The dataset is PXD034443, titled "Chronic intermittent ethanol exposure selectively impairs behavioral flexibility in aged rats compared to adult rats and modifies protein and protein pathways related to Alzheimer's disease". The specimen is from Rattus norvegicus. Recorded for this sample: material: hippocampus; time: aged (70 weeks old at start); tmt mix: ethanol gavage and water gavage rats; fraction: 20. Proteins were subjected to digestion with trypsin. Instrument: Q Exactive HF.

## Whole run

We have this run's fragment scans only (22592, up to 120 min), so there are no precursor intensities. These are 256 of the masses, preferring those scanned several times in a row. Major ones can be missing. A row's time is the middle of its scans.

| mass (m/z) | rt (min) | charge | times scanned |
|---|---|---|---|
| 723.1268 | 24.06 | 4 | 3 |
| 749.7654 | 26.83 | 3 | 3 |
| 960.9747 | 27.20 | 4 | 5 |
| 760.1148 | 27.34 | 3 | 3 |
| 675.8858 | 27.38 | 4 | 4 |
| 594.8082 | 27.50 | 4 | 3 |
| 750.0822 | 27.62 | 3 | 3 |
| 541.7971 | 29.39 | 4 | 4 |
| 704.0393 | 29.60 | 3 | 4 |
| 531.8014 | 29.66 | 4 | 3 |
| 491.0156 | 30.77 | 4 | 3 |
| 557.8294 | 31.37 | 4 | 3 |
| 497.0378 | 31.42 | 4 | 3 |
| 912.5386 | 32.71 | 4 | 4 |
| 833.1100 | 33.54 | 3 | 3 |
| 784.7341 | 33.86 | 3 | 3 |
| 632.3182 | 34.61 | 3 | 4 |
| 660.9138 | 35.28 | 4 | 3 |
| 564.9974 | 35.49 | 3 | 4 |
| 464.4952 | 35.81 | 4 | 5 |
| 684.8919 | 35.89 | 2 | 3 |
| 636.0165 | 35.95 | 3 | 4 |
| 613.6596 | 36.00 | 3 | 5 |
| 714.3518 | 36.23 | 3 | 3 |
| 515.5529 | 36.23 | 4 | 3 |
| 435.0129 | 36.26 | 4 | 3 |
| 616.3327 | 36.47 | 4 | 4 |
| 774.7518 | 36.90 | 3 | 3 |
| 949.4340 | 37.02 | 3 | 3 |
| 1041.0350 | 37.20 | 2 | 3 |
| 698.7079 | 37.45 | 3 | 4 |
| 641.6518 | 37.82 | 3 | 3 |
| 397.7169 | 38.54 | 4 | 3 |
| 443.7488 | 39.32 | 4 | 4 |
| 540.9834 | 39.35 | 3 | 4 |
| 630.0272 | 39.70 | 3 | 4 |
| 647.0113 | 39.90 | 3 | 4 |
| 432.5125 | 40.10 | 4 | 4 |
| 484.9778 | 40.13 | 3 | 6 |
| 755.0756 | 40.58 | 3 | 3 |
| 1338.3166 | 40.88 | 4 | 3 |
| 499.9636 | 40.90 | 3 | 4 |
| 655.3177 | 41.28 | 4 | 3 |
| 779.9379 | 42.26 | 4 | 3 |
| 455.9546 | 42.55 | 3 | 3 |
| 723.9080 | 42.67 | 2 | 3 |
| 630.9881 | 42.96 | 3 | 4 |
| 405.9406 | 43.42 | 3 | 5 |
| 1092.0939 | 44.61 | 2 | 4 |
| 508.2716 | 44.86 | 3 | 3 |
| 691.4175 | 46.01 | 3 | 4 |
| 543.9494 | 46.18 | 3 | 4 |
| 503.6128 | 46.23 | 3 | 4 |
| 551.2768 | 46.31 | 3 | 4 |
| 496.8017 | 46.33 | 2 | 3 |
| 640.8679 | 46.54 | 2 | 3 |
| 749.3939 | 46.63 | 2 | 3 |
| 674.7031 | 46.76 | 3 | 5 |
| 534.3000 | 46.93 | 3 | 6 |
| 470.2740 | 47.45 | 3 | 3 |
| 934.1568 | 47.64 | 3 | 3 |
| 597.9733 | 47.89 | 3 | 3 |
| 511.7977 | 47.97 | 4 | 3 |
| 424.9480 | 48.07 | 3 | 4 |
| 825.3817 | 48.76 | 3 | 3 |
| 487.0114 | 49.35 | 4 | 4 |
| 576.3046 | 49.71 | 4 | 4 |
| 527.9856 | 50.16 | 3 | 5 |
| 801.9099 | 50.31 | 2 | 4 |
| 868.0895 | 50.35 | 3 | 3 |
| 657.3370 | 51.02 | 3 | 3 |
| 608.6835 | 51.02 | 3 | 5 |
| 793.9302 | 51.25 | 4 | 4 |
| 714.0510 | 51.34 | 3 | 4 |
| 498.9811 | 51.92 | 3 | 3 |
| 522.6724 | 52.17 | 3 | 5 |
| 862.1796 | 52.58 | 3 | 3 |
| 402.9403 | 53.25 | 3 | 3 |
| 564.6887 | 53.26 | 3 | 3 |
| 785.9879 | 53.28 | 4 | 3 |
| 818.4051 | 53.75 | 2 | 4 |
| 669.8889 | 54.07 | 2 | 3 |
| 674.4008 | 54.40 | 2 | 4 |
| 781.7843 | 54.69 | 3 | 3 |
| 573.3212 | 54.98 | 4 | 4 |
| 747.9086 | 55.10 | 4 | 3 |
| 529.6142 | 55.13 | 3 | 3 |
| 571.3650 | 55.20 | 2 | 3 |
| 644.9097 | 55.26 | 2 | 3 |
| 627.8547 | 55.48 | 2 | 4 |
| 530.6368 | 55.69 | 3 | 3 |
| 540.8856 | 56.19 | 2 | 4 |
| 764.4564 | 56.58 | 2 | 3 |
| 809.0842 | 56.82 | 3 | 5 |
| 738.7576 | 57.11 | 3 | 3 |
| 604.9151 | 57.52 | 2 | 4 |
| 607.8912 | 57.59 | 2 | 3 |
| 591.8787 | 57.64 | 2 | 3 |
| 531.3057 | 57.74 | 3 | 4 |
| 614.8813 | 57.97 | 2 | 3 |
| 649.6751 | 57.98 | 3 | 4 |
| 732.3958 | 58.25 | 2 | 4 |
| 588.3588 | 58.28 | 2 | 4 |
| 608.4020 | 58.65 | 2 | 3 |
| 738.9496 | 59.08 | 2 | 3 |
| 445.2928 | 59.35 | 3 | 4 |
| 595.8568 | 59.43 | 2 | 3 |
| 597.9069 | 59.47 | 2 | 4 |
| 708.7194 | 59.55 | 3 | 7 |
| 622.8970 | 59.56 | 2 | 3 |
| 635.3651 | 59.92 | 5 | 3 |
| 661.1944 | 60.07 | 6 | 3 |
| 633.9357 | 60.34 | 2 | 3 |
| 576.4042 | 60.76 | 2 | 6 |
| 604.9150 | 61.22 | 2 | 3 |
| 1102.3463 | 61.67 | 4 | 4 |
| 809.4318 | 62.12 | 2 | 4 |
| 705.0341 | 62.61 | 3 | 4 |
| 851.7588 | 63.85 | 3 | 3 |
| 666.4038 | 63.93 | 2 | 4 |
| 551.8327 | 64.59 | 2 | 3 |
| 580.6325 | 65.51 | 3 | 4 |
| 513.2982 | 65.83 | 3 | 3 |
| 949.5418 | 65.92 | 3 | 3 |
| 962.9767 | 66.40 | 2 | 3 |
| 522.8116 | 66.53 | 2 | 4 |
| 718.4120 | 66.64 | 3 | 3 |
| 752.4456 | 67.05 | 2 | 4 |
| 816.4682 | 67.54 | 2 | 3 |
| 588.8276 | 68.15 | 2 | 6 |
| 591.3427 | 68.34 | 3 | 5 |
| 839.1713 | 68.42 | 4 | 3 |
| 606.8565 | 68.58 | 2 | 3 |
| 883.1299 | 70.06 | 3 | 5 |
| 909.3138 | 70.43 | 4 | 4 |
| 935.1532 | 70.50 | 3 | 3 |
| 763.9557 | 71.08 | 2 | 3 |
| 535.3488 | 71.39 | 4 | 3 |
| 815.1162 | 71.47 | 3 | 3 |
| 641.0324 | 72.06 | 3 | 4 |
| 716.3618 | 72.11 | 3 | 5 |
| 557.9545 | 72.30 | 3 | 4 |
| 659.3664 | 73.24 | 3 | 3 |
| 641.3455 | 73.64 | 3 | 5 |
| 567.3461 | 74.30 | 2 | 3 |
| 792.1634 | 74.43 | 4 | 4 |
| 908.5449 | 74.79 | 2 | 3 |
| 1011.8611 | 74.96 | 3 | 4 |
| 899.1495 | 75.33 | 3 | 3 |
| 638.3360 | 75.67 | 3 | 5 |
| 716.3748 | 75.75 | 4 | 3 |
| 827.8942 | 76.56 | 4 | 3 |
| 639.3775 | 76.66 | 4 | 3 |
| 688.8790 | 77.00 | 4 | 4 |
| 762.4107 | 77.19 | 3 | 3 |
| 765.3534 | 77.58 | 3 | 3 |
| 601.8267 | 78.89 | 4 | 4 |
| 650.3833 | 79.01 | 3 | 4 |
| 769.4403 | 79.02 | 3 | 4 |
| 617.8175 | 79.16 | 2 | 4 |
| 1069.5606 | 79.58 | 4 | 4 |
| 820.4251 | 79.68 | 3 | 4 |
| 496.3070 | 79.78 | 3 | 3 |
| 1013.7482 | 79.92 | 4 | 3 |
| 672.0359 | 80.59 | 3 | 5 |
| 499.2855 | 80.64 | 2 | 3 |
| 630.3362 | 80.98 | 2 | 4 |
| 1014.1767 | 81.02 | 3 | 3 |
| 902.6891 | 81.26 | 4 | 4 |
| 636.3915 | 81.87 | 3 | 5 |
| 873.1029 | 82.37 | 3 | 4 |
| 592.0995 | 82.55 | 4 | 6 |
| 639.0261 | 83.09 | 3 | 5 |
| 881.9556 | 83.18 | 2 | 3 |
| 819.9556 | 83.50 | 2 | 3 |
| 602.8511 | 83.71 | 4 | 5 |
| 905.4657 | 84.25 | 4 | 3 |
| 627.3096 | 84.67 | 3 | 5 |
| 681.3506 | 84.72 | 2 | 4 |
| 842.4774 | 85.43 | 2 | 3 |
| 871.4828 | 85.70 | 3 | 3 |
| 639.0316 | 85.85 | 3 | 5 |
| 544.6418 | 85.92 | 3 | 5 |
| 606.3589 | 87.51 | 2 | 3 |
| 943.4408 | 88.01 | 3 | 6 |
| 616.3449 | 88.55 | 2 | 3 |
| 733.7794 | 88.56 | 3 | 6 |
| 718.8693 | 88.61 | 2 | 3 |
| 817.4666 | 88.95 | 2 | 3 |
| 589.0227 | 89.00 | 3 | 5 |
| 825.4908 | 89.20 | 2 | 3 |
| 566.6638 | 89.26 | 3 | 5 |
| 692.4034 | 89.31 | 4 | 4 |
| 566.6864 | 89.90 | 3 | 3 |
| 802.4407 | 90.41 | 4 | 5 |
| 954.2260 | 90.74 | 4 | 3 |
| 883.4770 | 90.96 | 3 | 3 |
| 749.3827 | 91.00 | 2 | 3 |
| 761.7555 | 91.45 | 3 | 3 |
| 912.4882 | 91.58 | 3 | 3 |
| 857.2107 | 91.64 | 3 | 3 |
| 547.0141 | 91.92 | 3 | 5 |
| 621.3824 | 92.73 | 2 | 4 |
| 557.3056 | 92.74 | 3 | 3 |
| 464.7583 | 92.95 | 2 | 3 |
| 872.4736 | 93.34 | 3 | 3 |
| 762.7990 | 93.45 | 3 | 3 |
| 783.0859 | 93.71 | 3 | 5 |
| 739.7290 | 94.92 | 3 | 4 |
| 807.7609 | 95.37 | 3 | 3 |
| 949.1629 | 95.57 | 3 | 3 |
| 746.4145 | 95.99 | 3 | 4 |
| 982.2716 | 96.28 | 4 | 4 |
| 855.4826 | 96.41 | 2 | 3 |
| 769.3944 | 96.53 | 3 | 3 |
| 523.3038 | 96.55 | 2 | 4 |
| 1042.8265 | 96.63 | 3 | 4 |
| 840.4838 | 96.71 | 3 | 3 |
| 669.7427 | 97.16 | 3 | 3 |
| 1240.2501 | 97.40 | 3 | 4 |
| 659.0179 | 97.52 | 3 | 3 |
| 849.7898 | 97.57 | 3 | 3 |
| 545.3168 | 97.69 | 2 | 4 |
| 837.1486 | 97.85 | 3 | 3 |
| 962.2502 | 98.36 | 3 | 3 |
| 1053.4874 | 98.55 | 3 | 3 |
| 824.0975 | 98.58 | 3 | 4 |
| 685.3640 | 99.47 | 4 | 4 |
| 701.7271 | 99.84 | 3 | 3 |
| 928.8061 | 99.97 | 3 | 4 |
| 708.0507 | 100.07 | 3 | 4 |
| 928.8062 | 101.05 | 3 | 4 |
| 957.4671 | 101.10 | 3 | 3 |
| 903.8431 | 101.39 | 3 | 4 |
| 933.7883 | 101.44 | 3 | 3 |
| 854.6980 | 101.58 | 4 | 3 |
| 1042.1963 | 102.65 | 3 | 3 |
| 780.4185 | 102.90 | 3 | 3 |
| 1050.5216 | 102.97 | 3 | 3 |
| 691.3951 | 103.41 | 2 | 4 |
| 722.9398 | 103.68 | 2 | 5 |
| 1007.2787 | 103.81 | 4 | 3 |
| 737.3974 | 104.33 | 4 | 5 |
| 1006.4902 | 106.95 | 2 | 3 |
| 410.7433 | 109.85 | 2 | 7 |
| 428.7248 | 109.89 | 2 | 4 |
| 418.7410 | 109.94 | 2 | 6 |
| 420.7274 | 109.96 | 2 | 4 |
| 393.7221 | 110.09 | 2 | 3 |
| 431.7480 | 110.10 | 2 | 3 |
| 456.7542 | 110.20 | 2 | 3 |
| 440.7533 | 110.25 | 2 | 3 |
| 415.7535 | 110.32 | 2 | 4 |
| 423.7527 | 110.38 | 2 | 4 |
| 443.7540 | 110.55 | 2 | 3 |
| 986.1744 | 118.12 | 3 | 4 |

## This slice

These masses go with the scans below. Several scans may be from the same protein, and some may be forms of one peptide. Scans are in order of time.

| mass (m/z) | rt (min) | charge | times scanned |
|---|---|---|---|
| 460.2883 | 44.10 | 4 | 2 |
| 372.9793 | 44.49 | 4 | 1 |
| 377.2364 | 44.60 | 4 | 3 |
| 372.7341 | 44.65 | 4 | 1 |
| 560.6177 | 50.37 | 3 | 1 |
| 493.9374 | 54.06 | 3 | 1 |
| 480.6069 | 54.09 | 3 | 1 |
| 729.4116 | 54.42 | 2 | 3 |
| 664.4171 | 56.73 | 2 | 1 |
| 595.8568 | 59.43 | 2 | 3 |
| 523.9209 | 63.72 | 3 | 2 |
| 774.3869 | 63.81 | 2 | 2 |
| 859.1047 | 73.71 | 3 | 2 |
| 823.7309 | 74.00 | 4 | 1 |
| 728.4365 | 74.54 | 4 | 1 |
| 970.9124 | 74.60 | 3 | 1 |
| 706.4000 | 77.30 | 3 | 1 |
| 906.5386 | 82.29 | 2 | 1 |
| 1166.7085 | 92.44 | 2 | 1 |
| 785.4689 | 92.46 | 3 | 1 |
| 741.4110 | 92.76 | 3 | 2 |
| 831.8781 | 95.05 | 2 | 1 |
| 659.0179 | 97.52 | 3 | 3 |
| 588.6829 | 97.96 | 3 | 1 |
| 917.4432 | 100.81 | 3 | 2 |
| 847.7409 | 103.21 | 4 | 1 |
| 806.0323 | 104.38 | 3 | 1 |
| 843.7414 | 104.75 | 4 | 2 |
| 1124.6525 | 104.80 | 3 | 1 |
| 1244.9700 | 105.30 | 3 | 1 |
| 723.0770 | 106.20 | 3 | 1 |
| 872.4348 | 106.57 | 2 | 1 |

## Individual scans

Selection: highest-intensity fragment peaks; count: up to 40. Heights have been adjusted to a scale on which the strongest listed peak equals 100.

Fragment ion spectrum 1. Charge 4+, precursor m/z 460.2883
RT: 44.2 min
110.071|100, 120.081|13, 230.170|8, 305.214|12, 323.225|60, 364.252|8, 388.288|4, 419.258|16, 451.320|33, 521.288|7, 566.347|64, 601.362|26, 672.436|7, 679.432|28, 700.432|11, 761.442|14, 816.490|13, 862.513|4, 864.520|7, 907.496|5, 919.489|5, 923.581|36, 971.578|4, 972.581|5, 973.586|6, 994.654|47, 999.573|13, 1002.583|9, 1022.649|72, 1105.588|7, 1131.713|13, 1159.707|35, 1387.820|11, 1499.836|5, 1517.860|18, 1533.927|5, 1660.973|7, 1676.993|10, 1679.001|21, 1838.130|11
Potential peptides:
  [TMTpro]-AK[TMTpro]VDHLDK[TMTpro]: 95%
Fragment matches: 451.32 y1, 566.35 y2, 679.43 y3, 816.49 y4, 1022.65 b4, 1159.71 b5, 1387.82 b7, 994.65 a4, 1131.71 a5, 1838.13 precursor, 110.07 imm H, 305.21 whole tag

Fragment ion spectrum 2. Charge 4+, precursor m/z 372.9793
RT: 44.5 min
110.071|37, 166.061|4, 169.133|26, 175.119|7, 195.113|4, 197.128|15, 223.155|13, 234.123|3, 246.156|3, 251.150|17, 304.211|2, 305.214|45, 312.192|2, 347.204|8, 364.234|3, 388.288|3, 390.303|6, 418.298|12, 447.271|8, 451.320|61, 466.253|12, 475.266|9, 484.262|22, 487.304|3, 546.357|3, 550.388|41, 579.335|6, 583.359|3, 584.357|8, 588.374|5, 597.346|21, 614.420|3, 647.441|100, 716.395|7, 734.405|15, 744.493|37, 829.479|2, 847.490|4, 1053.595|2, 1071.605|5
Potential peptides:
  [TMTpro]-LQ[Ammonia-loss]ILHIHTAR: 55%
Fragment matches: 175.12 y1, 246.16 y2, 347.20 y3, 484.26 y4, 597.35 y5, 734.41 y6, 847.49 y7, 1071.61 y9, 418.30 b1, 466.25 y4-H2O, 234.12 y4-NH3^2, 579.34 y5-H2O, 716.40 y6-H2O, 829.48 y7-H2O, 1053.60 y9-H2O, 390.30 a1, 614.42 a3, 364.23 internal ILH, 475.27 internal Q[Ammonia-loss]ILH, 110.07 imm H, 305.21 whole tag

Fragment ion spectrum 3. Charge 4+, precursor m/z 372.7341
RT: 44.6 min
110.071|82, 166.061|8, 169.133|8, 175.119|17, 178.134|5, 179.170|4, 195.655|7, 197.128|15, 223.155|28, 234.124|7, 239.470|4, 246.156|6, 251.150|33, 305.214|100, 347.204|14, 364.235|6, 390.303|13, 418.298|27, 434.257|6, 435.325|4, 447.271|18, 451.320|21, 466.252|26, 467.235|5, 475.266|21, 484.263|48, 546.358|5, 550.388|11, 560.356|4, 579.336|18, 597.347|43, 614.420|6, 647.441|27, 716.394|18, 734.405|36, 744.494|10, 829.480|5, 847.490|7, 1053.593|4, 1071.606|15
Potential peptides: not identified

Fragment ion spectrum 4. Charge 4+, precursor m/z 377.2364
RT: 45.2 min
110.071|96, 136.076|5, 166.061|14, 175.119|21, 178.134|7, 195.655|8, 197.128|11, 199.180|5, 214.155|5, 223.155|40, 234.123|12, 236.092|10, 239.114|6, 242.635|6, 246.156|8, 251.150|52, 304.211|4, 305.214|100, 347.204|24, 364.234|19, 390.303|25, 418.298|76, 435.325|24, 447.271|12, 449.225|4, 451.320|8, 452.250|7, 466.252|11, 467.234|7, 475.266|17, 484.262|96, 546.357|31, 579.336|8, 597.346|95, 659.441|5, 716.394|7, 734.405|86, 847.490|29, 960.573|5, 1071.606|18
Potential peptides:
  [TMTpro]-LQILHIHTAR: 99%
Fragment matches: 175.12 y1, 246.16 y2, 347.20 y3, 484.26 y4, 242.64 y4^2, 597.35 y5, 734.41 y6, 847.49 y7, 960.57 y8, 418.30 b1, 546.36 b2, 659.44 b3, 466.25 y4-H2O, 467.23 y4-NH3, 234.12 y4-NH3^2, 579.34 y5-H2O, 716.39 y6-H2O, 1071.61 y9-NH3, 390.30 a1, 223.16 internal LH-CO, 239.11 internal HT, 251.15 internal LH, 364.23 internal ILH, 110.07 imm H, 305.21 whole tag

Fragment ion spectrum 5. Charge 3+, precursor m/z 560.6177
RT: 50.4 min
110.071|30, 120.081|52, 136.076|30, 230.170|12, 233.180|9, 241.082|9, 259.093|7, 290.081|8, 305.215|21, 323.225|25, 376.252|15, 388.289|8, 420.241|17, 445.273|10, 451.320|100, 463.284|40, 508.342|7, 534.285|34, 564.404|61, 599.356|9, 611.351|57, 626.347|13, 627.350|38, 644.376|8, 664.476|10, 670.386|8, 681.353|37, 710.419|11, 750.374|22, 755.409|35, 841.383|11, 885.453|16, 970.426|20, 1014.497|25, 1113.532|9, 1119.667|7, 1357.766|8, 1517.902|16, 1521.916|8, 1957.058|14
Potential peptides:
  [TMTpro]-N[Deamidated]GGFC[Carbamidomethyl]EVC[Carbamidomethyl]K[TMTpro]: 99%
Fragment matches: 451.32 y1, 611.35 y2, 710.42 y3, 420.24 b1, 534.29 b3, 681.35 b4, 841.38 b5, 970.43 b6, 120.08 imm F, 305.22 whole tag

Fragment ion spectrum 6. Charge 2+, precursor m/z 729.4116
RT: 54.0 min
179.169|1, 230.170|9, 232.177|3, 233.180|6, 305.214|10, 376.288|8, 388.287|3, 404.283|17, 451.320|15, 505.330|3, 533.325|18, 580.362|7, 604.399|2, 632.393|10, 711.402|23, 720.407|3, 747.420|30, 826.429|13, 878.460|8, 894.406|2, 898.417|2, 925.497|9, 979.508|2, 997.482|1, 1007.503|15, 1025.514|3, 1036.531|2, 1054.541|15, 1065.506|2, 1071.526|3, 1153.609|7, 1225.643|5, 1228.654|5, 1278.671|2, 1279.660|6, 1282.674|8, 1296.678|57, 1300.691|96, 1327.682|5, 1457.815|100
Potential peptides:
  [TMTpro]-VEVDMEK[TMTpro]: 99%
Fragment matches: 451.32 y1, 580.36 y2, 711.40 y3, 826.43 y4, 925.50 y5, 1054.54 y6, 404.28 b1, 533.33 b2, 632.39 b3, 747.42 b4, 878.46 b5, 1007.50 b6, 1036.53 y6-H2O, 376.29 a1, 505.33 a2, 604.40 a3, 979.51 a6, 720.41 precursor-H2O^2, 1457.82 precursor, 305.21 whole tag

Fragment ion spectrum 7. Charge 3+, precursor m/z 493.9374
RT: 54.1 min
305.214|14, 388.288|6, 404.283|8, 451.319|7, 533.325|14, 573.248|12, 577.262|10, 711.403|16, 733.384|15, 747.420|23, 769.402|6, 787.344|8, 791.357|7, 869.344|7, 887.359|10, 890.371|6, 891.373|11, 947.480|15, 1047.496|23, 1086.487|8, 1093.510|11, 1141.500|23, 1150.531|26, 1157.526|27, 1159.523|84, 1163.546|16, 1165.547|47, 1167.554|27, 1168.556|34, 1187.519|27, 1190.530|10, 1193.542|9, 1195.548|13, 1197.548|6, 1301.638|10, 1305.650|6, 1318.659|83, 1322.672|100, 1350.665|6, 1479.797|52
Potential peptides:
  [TMTpro]-VEVDMEK[TMTpro] with a sodium ion in place of a proton (+21.982 Da) (unlocalised): 40%
Fragment matches: 451.32 y1, 733.38 y3, 947.48 y5, 404.28 b1, 533.33 b2, 747.42 b4, 1479.80 precursor, 305.21 whole tag

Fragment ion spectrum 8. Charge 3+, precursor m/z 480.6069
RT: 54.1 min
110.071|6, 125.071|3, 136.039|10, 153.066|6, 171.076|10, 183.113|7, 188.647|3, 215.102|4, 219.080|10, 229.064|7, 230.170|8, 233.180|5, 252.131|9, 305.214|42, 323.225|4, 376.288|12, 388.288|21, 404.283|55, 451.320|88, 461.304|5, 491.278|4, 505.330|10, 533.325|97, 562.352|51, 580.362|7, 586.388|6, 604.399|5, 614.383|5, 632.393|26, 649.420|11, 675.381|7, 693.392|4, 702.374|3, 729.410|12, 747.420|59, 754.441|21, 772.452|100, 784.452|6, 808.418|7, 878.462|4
Compared with scan 6, this peptide measures about 18.01 Da lighter. Shared peaks include scan 6's b1, b2, b3, b4, b5 and y1. Moved by the same mass: scan 6's y2 to 562.35, y3 to 693.39, y4 to 808.42.
Potential peptides:
  [TMTpro]-VEVDME[Dehydrated]K[TMTpro]: 90%
Fragment matches: 451.32 y1, 562.35 y2, 693.39 y3, 808.42 y4, 404.28 b1, 533.33 b2, 632.39 b3, 747.42 b4, 878.46 b5, 675.38 y3-H2O, 614.38 b3-H2O, 729.41 b4-H2O, 376.29 a1, 505.33 a2, 604.40 a3, 215.10 internal VD, 305.21 whole tag

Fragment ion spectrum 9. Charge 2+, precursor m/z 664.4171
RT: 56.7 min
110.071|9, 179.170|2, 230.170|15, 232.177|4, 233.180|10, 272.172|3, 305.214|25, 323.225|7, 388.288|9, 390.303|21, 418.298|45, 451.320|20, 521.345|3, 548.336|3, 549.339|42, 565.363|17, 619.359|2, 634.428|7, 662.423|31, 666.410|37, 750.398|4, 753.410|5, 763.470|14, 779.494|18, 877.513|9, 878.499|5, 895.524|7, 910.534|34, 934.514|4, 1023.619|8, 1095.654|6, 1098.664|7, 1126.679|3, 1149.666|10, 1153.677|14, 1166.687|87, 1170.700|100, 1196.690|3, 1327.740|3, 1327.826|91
Potential peptides:
  [TMTpro]-LMLTGGK[TMTpro]: 65%
  [TMTpro]-MLLTGGK[TMTpro]: 10%
The order of two neighbouring residues is in doubt.
Fragment matches, taking the likeliest candidate: 451.32 y1, 565.36 y3, 666.41 y4, 779.49 y5, 910.53 y6, 418.30 b1, 549.34 b2, 662.42 b3, 763.47 b4, 877.51 b6, 548.34 y3-NH3, 390.30 a1, 521.35 a2, 634.43 a3, 1327.83 precursor, 305.21 whole tag

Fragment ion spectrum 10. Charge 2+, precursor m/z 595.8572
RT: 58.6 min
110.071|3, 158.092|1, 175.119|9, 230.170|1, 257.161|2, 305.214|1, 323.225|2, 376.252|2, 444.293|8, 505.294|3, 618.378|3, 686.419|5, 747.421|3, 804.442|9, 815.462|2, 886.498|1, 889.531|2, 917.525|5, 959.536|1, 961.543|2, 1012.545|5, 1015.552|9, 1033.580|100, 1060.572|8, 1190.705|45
Potential peptides:
  [TMTpro]-AELEGLVR: 99%
Fragment matches: 175.12 y1, 444.29 y4, 686.42 y6, 815.46 y7, 376.25 b1, 505.29 b2, 618.38 b3, 747.42 b4, 804.44 b5, 917.53 b6, 158.09 y1-NH3, 257.16 y2-NH3, 889.53 a6, 1190.71 precursor, 305.21 whole tag

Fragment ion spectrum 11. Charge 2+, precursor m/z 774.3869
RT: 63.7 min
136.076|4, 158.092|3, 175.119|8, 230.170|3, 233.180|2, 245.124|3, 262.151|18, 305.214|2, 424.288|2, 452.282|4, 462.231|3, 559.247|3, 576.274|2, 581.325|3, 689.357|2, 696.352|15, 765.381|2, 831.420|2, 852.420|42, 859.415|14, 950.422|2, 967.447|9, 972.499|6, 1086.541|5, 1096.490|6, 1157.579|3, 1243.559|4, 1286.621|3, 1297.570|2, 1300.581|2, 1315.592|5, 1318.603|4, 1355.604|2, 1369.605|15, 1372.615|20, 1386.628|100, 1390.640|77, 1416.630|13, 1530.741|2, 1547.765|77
Potential peptides:
  [TMTpro]-FEDYLNAESR: 99%
Fragment matches: 175.12 y1, 262.15 y2, 462.23 y4, 576.27 y5, 689.36 y6, 852.42 y7, 967.45 y8, 1096.49 y9, 452.28 b1, 581.33 b2, 696.35 b3, 859.42 b4, 972.50 b5, 1086.54 b6, 1157.58 b7, 1286.62 b8, 158.09 y1-NH3, 245.12 y2-NH3, 559.25 y5-NH3, 950.42 y8-NH3, 424.29 a1, 831.42 a4, 765.38 precursor-H2O^2, 1547.77 precursor, 136.08 imm Y, 305.21 whole tag

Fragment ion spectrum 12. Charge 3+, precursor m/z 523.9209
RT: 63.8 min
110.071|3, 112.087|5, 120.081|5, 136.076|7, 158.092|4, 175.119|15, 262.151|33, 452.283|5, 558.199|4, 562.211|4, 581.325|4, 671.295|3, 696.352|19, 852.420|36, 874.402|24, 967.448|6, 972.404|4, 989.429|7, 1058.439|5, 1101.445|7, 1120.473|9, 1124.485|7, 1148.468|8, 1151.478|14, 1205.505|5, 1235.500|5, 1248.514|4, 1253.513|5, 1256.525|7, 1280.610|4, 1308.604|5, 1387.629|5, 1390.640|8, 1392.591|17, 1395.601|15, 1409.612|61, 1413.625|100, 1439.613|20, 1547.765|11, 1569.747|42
Compared with scan 11, this peptide measures about 21.98 Da heavier. The peaks in common include that scan's b1, b2, y1, y2 and y7. Moved by the same mass: that scan's b8 to 1308.60, y8 to 989.43.
Potential peptides:
  [TMTpro]-FEDYLNAESR, carrying a sodium ion in place of a proton (+21.982 Da) at an undetermined site: 90%
Fragment matches: 175.12 y1, 262.15 y2, 852.42 y7, 989.43 y8, 452.28 b1, 581.33 b2, 1308.60 b8, 158.09 y1-NH3, 972.40 y8-NH3, 1101.45 y9-NH3, 1280.61 a8, 1569.75 precursor, 112.09 imm R-NH3, 120.08 imm F, 136.08 imm Y

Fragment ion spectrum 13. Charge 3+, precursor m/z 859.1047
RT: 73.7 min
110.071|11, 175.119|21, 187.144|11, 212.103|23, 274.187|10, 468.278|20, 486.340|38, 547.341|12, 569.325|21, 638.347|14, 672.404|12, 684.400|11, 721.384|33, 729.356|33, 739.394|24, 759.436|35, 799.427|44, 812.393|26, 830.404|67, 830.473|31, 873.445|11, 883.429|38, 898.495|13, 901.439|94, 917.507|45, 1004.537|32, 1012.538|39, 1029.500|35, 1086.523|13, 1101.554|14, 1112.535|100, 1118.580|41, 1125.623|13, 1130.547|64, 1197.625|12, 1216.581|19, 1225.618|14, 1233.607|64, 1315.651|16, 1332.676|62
Potential peptides:
  [TMTpro]-YTC[Carbamidomethyl]TAQTIVDNSSASADLVVR: 99%
Fragment matches: 175.12 y1, 274.19 y2, 486.34 y4, 672.40 y6, 759.44 y7, 830.47 y8, 917.51 y9, 1004.54 y10, 1118.58 y11, 1233.61 y12, 1332.68 y13, 468.28 b1, 569.33 b2, 729.36 b3, 830.40 b4, 901.44 b5, 1029.50 b6, 1130.55 b7, 1101.55 y11-NH3, 1216.58 y12-NH3, 1315.65 y13-NH3, 812.39 b4-H2O, 883.43 b5-H2O, 1112.54 b7-H2O, 1225.62 b8-H2O, 873.45 a5

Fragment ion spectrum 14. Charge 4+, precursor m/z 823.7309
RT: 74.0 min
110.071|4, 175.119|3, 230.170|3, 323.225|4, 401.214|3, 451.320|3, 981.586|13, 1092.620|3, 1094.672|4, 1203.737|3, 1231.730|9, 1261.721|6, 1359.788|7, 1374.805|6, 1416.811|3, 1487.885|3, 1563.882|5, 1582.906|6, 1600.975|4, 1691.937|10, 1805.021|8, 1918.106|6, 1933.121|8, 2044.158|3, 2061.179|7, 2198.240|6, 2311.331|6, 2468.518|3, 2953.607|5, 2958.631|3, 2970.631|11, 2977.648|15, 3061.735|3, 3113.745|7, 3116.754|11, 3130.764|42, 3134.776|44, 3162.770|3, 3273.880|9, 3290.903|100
Potential peptides:
  [TMTpro]-EK[TMTpro]DLHQGFQLLLSNLNK[TMTpro]PER: 98%
Fragment matches: 175.12 y1, 401.21 y3, 1261.72 y8, 1374.81 y9, 1487.89 y10, 1600.98 y11, 1933.12 y14, 2061.18 y15, 2198.24 y16, 2311.33 y17, 981.59 b3, 1094.67 b4, 1231.73 b5, 1359.79 b6, 1416.81 b7, 1563.88 b8, 1691.94 b9, 1805.02 b10, 1918.11 b11, 2044.16 y15-NH3, 1203.74 a5, 110.07 imm H

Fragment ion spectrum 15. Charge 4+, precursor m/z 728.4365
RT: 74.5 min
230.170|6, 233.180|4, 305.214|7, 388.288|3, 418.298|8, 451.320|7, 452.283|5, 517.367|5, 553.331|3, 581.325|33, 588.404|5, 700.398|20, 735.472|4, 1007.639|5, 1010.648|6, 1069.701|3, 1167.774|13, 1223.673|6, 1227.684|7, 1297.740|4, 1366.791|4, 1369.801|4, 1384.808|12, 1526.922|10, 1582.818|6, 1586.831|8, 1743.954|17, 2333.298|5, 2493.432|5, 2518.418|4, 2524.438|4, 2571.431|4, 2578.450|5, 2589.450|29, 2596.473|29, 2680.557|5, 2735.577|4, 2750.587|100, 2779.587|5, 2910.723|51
Potential peptides:
  [TMTpro]-IVAFK[TMTpro]PFDGEEWK[TMTpro]K[TMTpro]: 99%
Fragment matches: 451.32 y1, 1069.70 y3, 1384.81 y6, 1743.95 y9, 2493.43 y13, 418.30 b1, 517.37 b2, 588.40 b3, 735.47 b4, 1167.77 b5, 1526.92 b8, 1366.79 y6-H2O, 2910.72 precursor, 305.21 whole tag

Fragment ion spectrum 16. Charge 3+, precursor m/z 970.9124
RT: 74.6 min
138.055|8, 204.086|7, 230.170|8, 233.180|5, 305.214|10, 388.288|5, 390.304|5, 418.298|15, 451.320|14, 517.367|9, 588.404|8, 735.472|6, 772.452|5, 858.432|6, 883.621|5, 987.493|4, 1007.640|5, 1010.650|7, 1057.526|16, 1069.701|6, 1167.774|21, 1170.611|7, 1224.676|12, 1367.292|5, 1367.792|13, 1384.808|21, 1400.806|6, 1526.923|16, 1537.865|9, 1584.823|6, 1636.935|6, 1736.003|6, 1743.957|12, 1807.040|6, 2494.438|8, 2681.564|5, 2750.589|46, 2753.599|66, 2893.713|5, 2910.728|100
Same neutral mass as scan 15, at another charge and at about the same time. Recurring here: that scan's b3, b4, b5, b8, y1, y3, y6 and y9.
Potential peptides:
  [TMTpro]-IVAFK[TMTpro]PFDGEEWK[TMTpro]K[TMTpro]: 99%
Fragment matches: 451.32 y1, 883.62 y2, 1069.70 y3, 1384.81 y6, 1743.96 y9, 418.30 b1, 517.37 b2, 588.40 b3, 735.47 b4, 1167.77 b5, 1526.92 b8, 1367.79 y6-NH3, 390.30 a1, 2910.73 precursor, 305.21 whole tag

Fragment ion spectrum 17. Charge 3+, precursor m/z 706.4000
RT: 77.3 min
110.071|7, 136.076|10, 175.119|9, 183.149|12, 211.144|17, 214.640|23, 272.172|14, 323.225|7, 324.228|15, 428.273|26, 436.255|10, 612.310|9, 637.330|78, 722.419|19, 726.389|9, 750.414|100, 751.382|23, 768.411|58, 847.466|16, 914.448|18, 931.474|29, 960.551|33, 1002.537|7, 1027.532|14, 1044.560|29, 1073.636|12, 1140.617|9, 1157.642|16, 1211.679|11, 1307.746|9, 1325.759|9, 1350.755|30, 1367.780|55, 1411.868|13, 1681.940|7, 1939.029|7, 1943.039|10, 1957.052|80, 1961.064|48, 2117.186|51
Potential peptides:
  [TMTpro]-MSNIPLLLYPQDRPR: 99%
Fragment matches: 175.12 y1, 272.17 y2, 428.27 y3, 214.64 y3^2, 768.41 y6, 931.47 y7, 1044.56 y8, 1157.64 y9, 1367.78 y11, 1681.94 y14, 436.26 b1, 637.33 b3, 750.41 b4, 847.47 b5, 960.55 b6, 1073.64 b7, 751.38 y6-NH3, 914.45 y7-NH3, 1027.53 y8-NH3, 1140.62 y9-NH3, 1350.76 y11-NH3, 722.42 a4, 2117.19 precursor, 183.15 internal IP-CO, 211.14 internal IP, 324.23 internal IPL, 136.08 imm Y

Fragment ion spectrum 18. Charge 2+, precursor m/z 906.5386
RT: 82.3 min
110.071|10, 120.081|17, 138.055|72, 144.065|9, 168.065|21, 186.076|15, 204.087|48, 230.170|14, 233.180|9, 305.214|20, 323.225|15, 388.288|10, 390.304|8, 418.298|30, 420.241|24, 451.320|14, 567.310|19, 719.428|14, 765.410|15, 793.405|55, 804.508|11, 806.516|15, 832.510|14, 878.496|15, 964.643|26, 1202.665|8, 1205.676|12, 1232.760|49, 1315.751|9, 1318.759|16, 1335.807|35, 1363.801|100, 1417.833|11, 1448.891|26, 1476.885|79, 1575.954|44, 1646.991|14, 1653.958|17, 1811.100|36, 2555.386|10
Potential peptides:
  [TMTpro]-INK[TMTpro]PGNMIVAF: 99%
Fragment matches: 418.30 b1, 964.64 b3, 1232.76 b6, 1363.80 b7, 1476.89 b8, 1575.95 b9, 1646.99 b10, 390.30 a1, 1335.81 a7, 1448.89 a8, 120.08 imm F, 305.21 whole tag

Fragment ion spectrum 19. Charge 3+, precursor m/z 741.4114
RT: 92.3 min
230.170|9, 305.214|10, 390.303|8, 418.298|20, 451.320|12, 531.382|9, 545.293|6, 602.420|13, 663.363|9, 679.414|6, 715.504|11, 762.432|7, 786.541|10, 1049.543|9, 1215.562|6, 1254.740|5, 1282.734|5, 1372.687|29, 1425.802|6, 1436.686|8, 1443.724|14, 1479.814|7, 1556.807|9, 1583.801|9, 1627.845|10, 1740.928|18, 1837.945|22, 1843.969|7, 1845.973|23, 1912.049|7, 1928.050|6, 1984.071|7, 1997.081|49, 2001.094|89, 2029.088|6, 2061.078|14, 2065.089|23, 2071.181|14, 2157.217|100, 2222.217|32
Potential peptides:
  [TMTpro]-ILALAPTFEM[Oxidation]NPMK[TMTpro] with a sodium ion in place of a proton (+21.982 Da) (unlocalised): 90%
Fragment matches: 451.32 y1, 679.41 y3, 1436.69 y9, 418.30 b1, 531.38 b2, 602.42 b3, 715.50 b4, 786.54 b5, 1282.73 b9, 1372.69 y9-CH4SO, 1443.72 y10-CH4SO, 1556.81 y11-CH4SO, 1627.85 y12-CH4SO, 1740.93 y13-CH4SO, 1479.81 b11-CH4SO, 390.30 a1, 1254.74 a9, 2222.22 precursor, 305.21 whole tag

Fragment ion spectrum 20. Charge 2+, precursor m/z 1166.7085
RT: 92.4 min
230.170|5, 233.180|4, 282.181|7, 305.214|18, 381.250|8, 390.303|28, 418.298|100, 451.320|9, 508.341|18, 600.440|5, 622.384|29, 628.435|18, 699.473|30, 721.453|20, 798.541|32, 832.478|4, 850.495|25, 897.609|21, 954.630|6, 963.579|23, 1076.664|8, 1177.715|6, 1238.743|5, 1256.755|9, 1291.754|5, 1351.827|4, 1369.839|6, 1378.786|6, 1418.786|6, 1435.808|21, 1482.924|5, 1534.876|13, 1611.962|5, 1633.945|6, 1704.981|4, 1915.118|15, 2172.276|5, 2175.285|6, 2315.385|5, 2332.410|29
Potential peptides:
  [TMTpro]-LPLAVVGSNTIIEVNGK[TMTpro]: 99%
Fragment matches: 451.32 y1, 508.34 y2, 622.38 y3, 721.45 y4, 850.50 y5, 963.58 y6, 1076.66 y7, 1177.72 y8, 1291.75 y9, 1378.79 y10, 1435.81 y11, 1534.88 y12, 1633.95 y13, 1704.98 y14, 1915.12 y16, 418.30 b1, 628.44 b3, 699.47 b4, 798.54 b5, 897.61 b6, 954.63 b7, 1256.76 b10, 1369.84 b11, 1482.92 b12, 1611.96 b13, 832.48 y5-H2O, 1418.79 y11-NH3, 1238.74 b10-H2O, 1351.83 b11-H2O, 390.30 a1, 600.44 a3, 2332.41 precursor, 282.18 internal PLA, 381.25 internal PLAV, 305.21 whole tag

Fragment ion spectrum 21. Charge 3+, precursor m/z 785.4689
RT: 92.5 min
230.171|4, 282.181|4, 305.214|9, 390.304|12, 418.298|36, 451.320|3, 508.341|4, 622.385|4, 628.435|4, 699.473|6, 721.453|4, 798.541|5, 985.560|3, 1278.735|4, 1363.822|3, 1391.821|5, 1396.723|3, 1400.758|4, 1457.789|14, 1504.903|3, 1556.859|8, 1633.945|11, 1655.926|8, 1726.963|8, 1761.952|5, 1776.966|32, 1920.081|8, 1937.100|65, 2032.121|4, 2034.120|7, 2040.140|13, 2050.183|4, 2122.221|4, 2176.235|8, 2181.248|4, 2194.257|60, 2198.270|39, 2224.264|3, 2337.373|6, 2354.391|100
Potential peptides: no reliable match

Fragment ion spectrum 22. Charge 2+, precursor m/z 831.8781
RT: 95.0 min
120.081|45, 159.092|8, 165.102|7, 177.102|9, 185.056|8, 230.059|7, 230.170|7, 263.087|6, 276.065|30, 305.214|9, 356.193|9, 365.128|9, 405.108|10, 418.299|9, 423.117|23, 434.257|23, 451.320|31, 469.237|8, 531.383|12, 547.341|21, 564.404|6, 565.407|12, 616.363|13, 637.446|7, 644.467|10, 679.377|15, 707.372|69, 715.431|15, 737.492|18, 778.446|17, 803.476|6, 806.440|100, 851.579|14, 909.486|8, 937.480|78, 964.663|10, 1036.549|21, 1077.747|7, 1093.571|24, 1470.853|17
Potential peptides:
  [TMTpro]-EIC[Carbamidomethyl]VMVGFC[Carbamidomethyl]DE: 99%
Fragment matches: 263.09 y2, 423.12 y3, 434.26 b1, 547.34 b2, 707.37 b3, 806.44 b4, 937.48 b5, 1036.55 b6, 1093.57 b7, 405.11 y3-H2O, 679.38 a3, 778.45 a4, 909.49 a5, 276.07 internal C[Carbamidomethyl]D, 365.13 internal GFC[Carbamidomethyl], 120.08 imm F, 305.21 whole tag

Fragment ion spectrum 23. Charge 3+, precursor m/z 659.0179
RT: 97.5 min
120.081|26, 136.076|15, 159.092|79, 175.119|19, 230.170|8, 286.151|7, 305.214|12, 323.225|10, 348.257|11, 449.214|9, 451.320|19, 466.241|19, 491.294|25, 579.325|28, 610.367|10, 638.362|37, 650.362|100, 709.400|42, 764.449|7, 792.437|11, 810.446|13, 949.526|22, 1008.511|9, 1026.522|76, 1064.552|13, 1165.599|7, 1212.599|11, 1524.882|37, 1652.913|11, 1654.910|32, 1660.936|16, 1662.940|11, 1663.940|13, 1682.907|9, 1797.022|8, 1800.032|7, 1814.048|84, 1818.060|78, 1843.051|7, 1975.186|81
Potential peptides:
  [TMTpro]-WFATTDWIAIYQR: 99%
Fragment matches: 175.12 y1, 466.24 y3, 579.33 y4, 650.36 y5, 949.53 y7, 1064.55 y8, 1165.60 y9, 491.29 b1, 638.36 b2, 709.40 b3, 810.45 b4, 1026.52 b6, 1212.60 b7, 286.15 y2-NH3, 449.21 y3-NH3, 792.44 b4-H2O, 1008.51 b6-H2O, 610.37 a2, 120.08 imm F, 136.08 imm Y, 159.09 imm W, 305.21 whole tag

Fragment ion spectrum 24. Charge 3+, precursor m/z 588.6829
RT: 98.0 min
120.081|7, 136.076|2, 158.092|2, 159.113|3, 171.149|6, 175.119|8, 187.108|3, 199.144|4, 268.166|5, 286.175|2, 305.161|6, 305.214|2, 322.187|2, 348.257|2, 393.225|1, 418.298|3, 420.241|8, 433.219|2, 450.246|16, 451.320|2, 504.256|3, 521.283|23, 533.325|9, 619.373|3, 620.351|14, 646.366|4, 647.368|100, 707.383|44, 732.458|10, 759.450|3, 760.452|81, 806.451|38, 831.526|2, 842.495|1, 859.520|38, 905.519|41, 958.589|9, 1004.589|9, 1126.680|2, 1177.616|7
Potential peptides:
  [TMTpro]-DLNIVVVSVAGAFR: 99%
Fragment matches: 175.12 y1, 322.19 y2, 393.23 y3, 450.25 y4, 521.28 y5, 620.35 y6, 707.38 y7, 806.45 y8, 905.52 y9, 1004.59 y10, 420.24 b1, 533.33 b2, 647.37 b3, 760.45 b4, 859.52 b5, 958.59 b6, 158.09 y1-NH3, 305.16 y2-NH3, 433.22 y4-NH3, 504.26 y5-NH3, 842.50 b5-NH3, 1126.68 b8-H2O, 619.37 a3, 732.46 a4, 831.53 a5, 159.11 internal VS-CO, 171.15 internal VV-CO, 187.11 internal VS, 199.14 internal VV, 268.17 internal VVS-H2O, 286.18 internal VVS, 120.08 imm F, 305.21 whole tag

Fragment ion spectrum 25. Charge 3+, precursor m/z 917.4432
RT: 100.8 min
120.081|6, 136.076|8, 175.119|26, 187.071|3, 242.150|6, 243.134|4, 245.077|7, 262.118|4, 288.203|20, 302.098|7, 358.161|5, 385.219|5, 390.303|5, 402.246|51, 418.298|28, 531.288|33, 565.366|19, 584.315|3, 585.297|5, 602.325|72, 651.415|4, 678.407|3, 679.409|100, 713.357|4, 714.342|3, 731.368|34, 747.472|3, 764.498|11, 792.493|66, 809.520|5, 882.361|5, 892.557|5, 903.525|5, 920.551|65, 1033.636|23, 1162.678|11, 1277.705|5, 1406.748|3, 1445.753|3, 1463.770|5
Potential peptides:
  [TMTpro]-IFNIQLEDEGLYEC[Trioxidation]EAENIR: 90%
Fragment matches: 175.12 y1, 288.20 y2, 402.25 y3, 531.29 y4, 602.33 y5, 731.37 y6, 882.36 y7, 418.30 b1, 565.37 b2, 679.41 b3, 792.49 b4, 920.55 b5, 1033.64 b6, 1162.68 b7, 1277.71 b8, 1406.75 b9, 1463.77 b10, 385.22 y3-NH3, 584.32 y5-H2O, 585.30 y5-NH3, 713.36 y6-H2O, 714.34 y6-NH3, 903.53 b5-NH3, 1445.75 b10-H2O, 390.30 a1, 651.42 a3, 764.50 a4, 892.56 a5, 187.07 internal EG, 242.15 internal IQ, 243.13 internal LE, 245.08 internal ED, 262.12 internal FN, 302.10 internal DEG, 358.16 internal LED, 120.08 imm F, 136.08 imm Y

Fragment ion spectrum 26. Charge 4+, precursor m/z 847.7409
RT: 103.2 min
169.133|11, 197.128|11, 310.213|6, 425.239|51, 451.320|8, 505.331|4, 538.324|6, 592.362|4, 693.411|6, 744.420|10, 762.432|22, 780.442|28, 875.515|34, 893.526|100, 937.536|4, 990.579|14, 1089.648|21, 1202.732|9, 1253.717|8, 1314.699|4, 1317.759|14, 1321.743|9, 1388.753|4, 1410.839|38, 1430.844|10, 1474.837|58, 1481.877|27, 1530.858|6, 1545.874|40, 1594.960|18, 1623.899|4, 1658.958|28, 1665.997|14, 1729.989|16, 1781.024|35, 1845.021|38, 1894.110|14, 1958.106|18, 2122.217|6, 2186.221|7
Potential peptides:
  [TMTpro]-SISTSLPVLDLIDAIAPNAVRPEM[Oxidation]IK[TMTpro]: 99%
Fragment matches: 451.32 y1, 937.54 y5, 1474.84 y10, 1545.87 y11, 1845.02 y14, 1958.11 y15, 2186.22 y17, 505.33 b2, 592.36 b3, 693.41 b4, 780.44 b5, 893.53 b6, 990.58 b7, 1089.65 b8, 1202.73 b9, 1317.76 b10, 1430.84 b11, 1658.96 b13, 1729.99 b14, 1410.84 y10-CH4SO, 1481.88 y11-CH4SO, 1594.96 y12-CH4SO, 1666.00 y13-CH4SO, 1781.02 y14-CH4SO, 1894.11 y15-CH4SO, 2122.22 y17-CH4SO, 762.43 b5-H2O, 875.52 b6-H2O, 169.13 internal PV-CO, 197.13 internal PV, 310.21 internal LPV, 425.24 internal PVLD, 538.32 internal PVLDL

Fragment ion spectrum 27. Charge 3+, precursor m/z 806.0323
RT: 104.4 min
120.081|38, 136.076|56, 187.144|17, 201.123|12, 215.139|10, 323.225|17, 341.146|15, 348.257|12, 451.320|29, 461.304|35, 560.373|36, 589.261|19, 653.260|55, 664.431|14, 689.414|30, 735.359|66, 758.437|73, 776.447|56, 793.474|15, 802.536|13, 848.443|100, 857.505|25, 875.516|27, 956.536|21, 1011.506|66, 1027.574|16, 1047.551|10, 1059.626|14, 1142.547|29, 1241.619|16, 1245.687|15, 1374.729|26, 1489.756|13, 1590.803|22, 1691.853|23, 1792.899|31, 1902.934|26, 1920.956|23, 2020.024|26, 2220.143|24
Potential peptides:
  [TMTpro]-DNSNLYMVMEYVP[Oxidation]GGEMF: 55%
  [TMTpro]-DNSNLYMVMEYVPGGEM[Oxidation]F: 35%
These differ only in where the modification sits.
Fragment matches, taking the likeliest candidate: 653.26 y6, 735.36 b4, 848.44 b5, 1011.51 b6, 1142.55 b7, 1241.62 b8, 120.08 imm F, 136.08 imm Y

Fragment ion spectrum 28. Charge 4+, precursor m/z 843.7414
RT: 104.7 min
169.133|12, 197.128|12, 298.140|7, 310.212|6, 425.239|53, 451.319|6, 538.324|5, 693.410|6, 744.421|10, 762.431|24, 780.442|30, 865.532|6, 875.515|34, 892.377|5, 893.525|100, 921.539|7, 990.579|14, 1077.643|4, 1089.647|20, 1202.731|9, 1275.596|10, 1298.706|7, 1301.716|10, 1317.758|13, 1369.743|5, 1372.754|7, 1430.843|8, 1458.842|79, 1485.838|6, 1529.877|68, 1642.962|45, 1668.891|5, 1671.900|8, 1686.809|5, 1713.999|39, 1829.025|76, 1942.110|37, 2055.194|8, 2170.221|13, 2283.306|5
Against scan 26, this peptide measures about 16.00 Da lighter. Recurring here: that scan's b5, b6, b7, b8, b9, b10, b11 and y1. Shifted by that mass: that scan's y5 to 921.54, y10 to 1458.84, y11 to 1529.88, y14 to 1829.03, y15 to 1942.11.
Potential peptides:
  [TMTpro]-SISTSLPVLDLIDAIAPNAVRPEMIK[TMTpro]: 99%
Fragment matches: 451.32 y1, 921.54 y5, 1077.64 y6, 1458.84 y10, 1529.88 y11, 1642.96 y12, 1714.00 y13, 1829.03 y14, 1942.11 y15, 2055.19 y16, 2170.22 y17, 2283.31 y18, 693.41 b4, 780.44 b5, 893.53 b6, 990.58 b7, 1089.65 b8, 1202.73 b9, 1317.76 b10, 1430.84 b11, 762.43 b5-H2O, 875.52 b6-H2O, 865.53 a6, 169.13 internal PV-CO, 197.13 internal PV, 310.21 internal LPV, 425.24 internal PVLD, 538.32 internal PVLDL

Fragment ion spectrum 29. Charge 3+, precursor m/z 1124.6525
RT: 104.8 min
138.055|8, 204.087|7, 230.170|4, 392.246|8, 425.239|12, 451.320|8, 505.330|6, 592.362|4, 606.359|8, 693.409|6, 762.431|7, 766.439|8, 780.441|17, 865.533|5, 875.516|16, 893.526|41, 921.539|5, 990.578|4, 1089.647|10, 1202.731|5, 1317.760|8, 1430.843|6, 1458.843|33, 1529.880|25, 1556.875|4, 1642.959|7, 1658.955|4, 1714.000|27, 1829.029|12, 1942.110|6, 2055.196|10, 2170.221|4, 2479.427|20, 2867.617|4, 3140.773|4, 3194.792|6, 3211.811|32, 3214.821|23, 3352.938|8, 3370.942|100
The same neutral mass as scan 28, in a different charge state and at about the same time. The peaks in common include scan 28's y10, y11, y12, y13, y14, y15, y16 and y17.
Potential peptides:
  [TMTpro]-SISTSLPVLDLIDAIAPNAVRPEMIK[TMTpro]: 99%
Fragment matches: 451.32 y1, 921.54 y5, 1458.84 y10, 1529.88 y11, 1642.96 y12, 1714.00 y13, 1829.03 y14, 1942.11 y15, 2055.20 y16, 2170.22 y17, 2479.43 y20, 2867.62 y24, 392.25 b1, 505.33 b2, 592.36 b3, 693.41 b4, 780.44 b5, 893.53 b6, 990.58 b7, 1089.65 b8, 1202.73 b9, 1317.76 b10, 1430.84 b11, 1658.96 b13, 762.43 b5-H2O, 875.52 b6-H2O, 865.53 a6, 425.24 internal PVLD

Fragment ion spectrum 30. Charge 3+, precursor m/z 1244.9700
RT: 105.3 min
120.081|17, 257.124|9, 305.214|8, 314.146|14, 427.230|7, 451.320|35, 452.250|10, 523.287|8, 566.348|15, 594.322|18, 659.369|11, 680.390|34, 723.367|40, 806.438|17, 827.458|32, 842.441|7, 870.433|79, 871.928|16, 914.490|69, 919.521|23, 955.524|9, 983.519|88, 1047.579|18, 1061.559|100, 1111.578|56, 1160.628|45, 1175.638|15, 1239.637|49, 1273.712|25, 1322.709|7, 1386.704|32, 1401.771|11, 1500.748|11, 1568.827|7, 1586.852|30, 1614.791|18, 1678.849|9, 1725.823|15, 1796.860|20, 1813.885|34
Potential peptides:
  [TMTpro]-M[Oxidation]AAEFIQQFNNQAFSVGQQLVFSFNDK[TMTpro]: 99%
Fragment matches: 451.32 y1, 566.35 y2, 680.39 y3, 827.46 y4, 914.49 y5, 1061.56 y6, 1160.63 y7, 1273.71 y8, 1401.77 y9, 1586.85 y11, 452.25 b1, 523.29 b2, 594.32 b3, 723.37 b4, 870.43 b5, 983.52 b6, 1111.58 b7, 1239.64 b8, 1386.70 b9, 1500.75 b10, 1614.79 b11, 1813.89 b13, 1568.83 y11-H2O, 659.37 b4-CH4SO, 806.44 b5-CH4SO, 919.52 b6-CH4SO, 1047.58 b7-CH4SO, 1175.64 b8-CH4SO, 1322.71 b9-CH4SO, 1678.85 b12-CH4SO, 1725.82 b12-NH3, 1796.86 b13-NH3, 842.44 a5, 955.52 a6, 257.12 internal QQ, 314.15 internal NQA, 427.23 internal GQQL, 120.08 imm F, 305.21 whole tag

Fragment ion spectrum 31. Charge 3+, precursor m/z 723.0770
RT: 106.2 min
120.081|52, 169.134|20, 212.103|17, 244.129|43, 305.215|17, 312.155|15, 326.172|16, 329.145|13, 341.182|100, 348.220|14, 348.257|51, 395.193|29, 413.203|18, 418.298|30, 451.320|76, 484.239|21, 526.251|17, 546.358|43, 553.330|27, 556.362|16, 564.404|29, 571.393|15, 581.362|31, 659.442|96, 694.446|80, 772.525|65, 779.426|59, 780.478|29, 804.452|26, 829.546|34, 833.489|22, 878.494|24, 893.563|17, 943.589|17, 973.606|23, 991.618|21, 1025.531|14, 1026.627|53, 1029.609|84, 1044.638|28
Potential peptides:
  [TMTpro]-TFPEVM[Oxidation]IPVFDILLGR: 90%
Fragment matches: 571.39 y5, 833.49 y7, 1029.61 y9, 553.33 b2, 779.43 b4, 878.49 b5, 1025.53 b6, 326.17 internal PEV, 120.08 imm F, 305.22 whole tag

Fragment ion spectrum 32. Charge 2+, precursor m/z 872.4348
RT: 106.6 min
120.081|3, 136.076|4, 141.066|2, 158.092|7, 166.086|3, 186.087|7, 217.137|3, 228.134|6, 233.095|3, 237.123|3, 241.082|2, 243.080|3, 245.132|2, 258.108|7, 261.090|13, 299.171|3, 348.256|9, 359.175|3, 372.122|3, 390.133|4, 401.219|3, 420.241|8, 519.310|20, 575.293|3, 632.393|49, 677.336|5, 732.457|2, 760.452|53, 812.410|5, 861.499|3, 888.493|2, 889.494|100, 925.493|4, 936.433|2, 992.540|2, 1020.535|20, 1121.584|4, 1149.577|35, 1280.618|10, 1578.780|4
Potential peptides:
  [TMTpro]-DVLQEMEMLNAF: 99%
Fragment matches: 166.09 y1, 237.12 y2, 420.24 b1, 519.31 b2, 632.39 b3, 760.45 b4, 889.49 b5, 1020.54 b6, 1149.58 b7, 1280.62 b8, 1578.78 b11, 732.46 a4, 861.50 a5, 992.54 a6, 1121.58 a7, 158.09 internal NA-CO, 186.09 internal NA, 217.14 internal ML-CO, 228.13 internal LN, 233.10 internal EM-CO, 243.08 internal EM-H2O, 245.13 internal ML, 258.11 internal QE, 261.09 internal EM, 299.17 internal LNA, 359.18 internal MLN, 372.12 internal EME-H2O, 390.13 internal EME, 120.08 imm F

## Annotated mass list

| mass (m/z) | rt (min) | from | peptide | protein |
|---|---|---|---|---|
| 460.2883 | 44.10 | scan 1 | [TMTpro]-AK[TMTpro]VDHLDK[TMTpro] | Tanc2 |
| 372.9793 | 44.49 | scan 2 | [TMTpro]-LQ[Ammonia-loss]ILHIHTAR (uncertain) | Nsf, if the peptide is right |
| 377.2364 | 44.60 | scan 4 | [TMTpro]-LQILHIHTAR | Nsf |
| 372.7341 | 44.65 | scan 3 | no label | - |
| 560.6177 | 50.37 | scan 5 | [TMTpro]-N[Deamidated]GGFC[Carbamidomethyl]EVC[Carbamidomethyl]K[TMTpro] | Psap |
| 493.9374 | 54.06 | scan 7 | [TMTpro]-VEVDMEK[TMTpro] with a sodium ion in place of a proton (+21.982 Da); the site is not settled (only a guess) | Nsf (or a close relative), if the peptide is right |
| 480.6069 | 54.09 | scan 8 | [TMTpro]-VEVDME[Dehydrated]K[TMTpro] | Nsf (or a close relative) |
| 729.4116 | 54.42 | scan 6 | [TMTpro]-VEVDMEK[TMTpro] | Nsf (or a close relative) |
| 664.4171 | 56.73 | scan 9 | [TMTpro]-LMLTGGK[TMTpro] (uncertain) | - |
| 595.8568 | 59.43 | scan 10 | [TMTpro]-AELEGLVR | Nsf |
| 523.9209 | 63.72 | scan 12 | [TMTpro]-FEDYLNAESR with a sodium ion in place of a proton (+21.982 Da); the site is not settled | Septin7 |
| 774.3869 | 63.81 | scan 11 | [TMTpro]-FEDYLNAESR | Septin7 |
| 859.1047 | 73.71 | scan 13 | [TMTpro]-YTC[Carbamidomethyl]TAQTIVDNSSASADLVVR | Cntn1 |
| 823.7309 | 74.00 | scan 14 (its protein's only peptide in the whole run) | [TMTpro]-EK[TMTpro]DLHQGFQLLLSNLNK[TMTpro]PER | Serpinb9 (rests on one peptide) |
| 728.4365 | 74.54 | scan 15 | [TMTpro]-IVAFK[TMTpro]PFDGEEWK[TMTpro]K[TMTpro] | Cntn1 |
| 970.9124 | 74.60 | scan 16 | [TMTpro]-IVAFK[TMTpro]PFDGEEWK[TMTpro]K[TMTpro] | Cntn1 |
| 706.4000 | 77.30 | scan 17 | [TMTpro]-MSNIPLLLYPQDRPR | Psap |
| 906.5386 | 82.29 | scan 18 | [TMTpro]-INK[TMTpro]PGNMIVAF | Ube4a |
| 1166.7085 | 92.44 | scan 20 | [TMTpro]-LPLAVVGSNTIIEVNGK[TMTpro] | Septin7 |
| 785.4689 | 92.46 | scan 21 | no label | - |
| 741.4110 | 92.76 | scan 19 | [TMTpro]-ILALAPTFEM[Oxidation]NPMK[TMTpro] with a sodium ion in place of a proton (+21.982 Da); the site is not settled | Cntn1 |
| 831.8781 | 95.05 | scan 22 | [TMTpro]-EIC[Carbamidomethyl]VMVGFC[Carbamidomethyl]DE | Psap |
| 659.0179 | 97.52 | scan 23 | [TMTpro]-WFATTDWIAIYQR | Prkaca (or a close relative) |
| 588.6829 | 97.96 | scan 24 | [TMTpro]-DLNIVVVSVAGAFR | Atl2 |
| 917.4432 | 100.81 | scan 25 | [TMTpro]-IFNIQLEDEGLYEC[Trioxidation]EAENIR | Cntn1 |
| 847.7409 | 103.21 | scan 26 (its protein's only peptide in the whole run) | [TMTpro]-SISTSLPVLDLIDAIAPNAVRPEM[Oxidation]IK[TMTpro] | Pls1 (rests on one peptide) |
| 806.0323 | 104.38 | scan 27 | [TMTpro]-DNSNLYMVMEYVP[Oxidation]GGEMF (site uncertain) | Prkaca (or a close relative) |
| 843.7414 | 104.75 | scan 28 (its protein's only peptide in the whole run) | [TMTpro]-SISTSLPVLDLIDAIAPNAVRPEMIK[TMTpro] | Pls1 (rests on one peptide) |
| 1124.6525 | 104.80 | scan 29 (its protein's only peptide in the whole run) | [TMTpro]-SISTSLPVLDLIDAIAPNAVRPEMIK[TMTpro] | Pls1 (rests on one peptide) |
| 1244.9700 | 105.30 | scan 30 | [TMTpro]-M[Oxidation]AAEFIQQFNNQAFSVGQQLVFSFNDK[TMTpro] | a variant or close relative of Nsf |
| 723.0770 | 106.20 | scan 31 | [TMTpro]-TFPEVM[Oxidation]IPVFDILLGR | Ube4a |
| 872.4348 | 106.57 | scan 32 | [TMTpro]-DVLQEMEMLNAF | Nsf |

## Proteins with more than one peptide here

- Scans 4, 6, 8, 10, 30 and 32: 5 peptides of Vesicle-fusing ATPase (Nsf, Q9QUL6) or of its close relatives. Scans 2 and 7 may belong here too.
- Scans 5, 17 and 22: 3 peptides of Prosaposin (Psap, P10960). These scans cover residues 171-185, 262-272 and 435-443 of its 554 residues.
- Scans 11, 12 and 20: 2 peptides of Septin-7 (Septin7, Q9WVC0). These scans cover residues 137-146 and 243-259 of its 436 residues.
- Scans 13, 15, 16, 19 and 25: 4 peptides of Contactin-1 (Cntn1, Q63198). These scans cover residues 297-316, 408-421, 583-603 and 745-758 of its 1021 residues.
- Scans 18 and 31: 2 peptides of Ubiquitin conjugation factor E4 A (Ube4a, Q6P7A2). These scans cover residues 264-279 and 954-964 of its 1066 residues.
- Scans 23 and 27: 2 peptides of cAMP-dependent protein kinase catalytic subunit alpha (Prkaca, P27791). These scans cover residues 113-130 and 297-309 of its 351 residues. Each could also come from a close relative.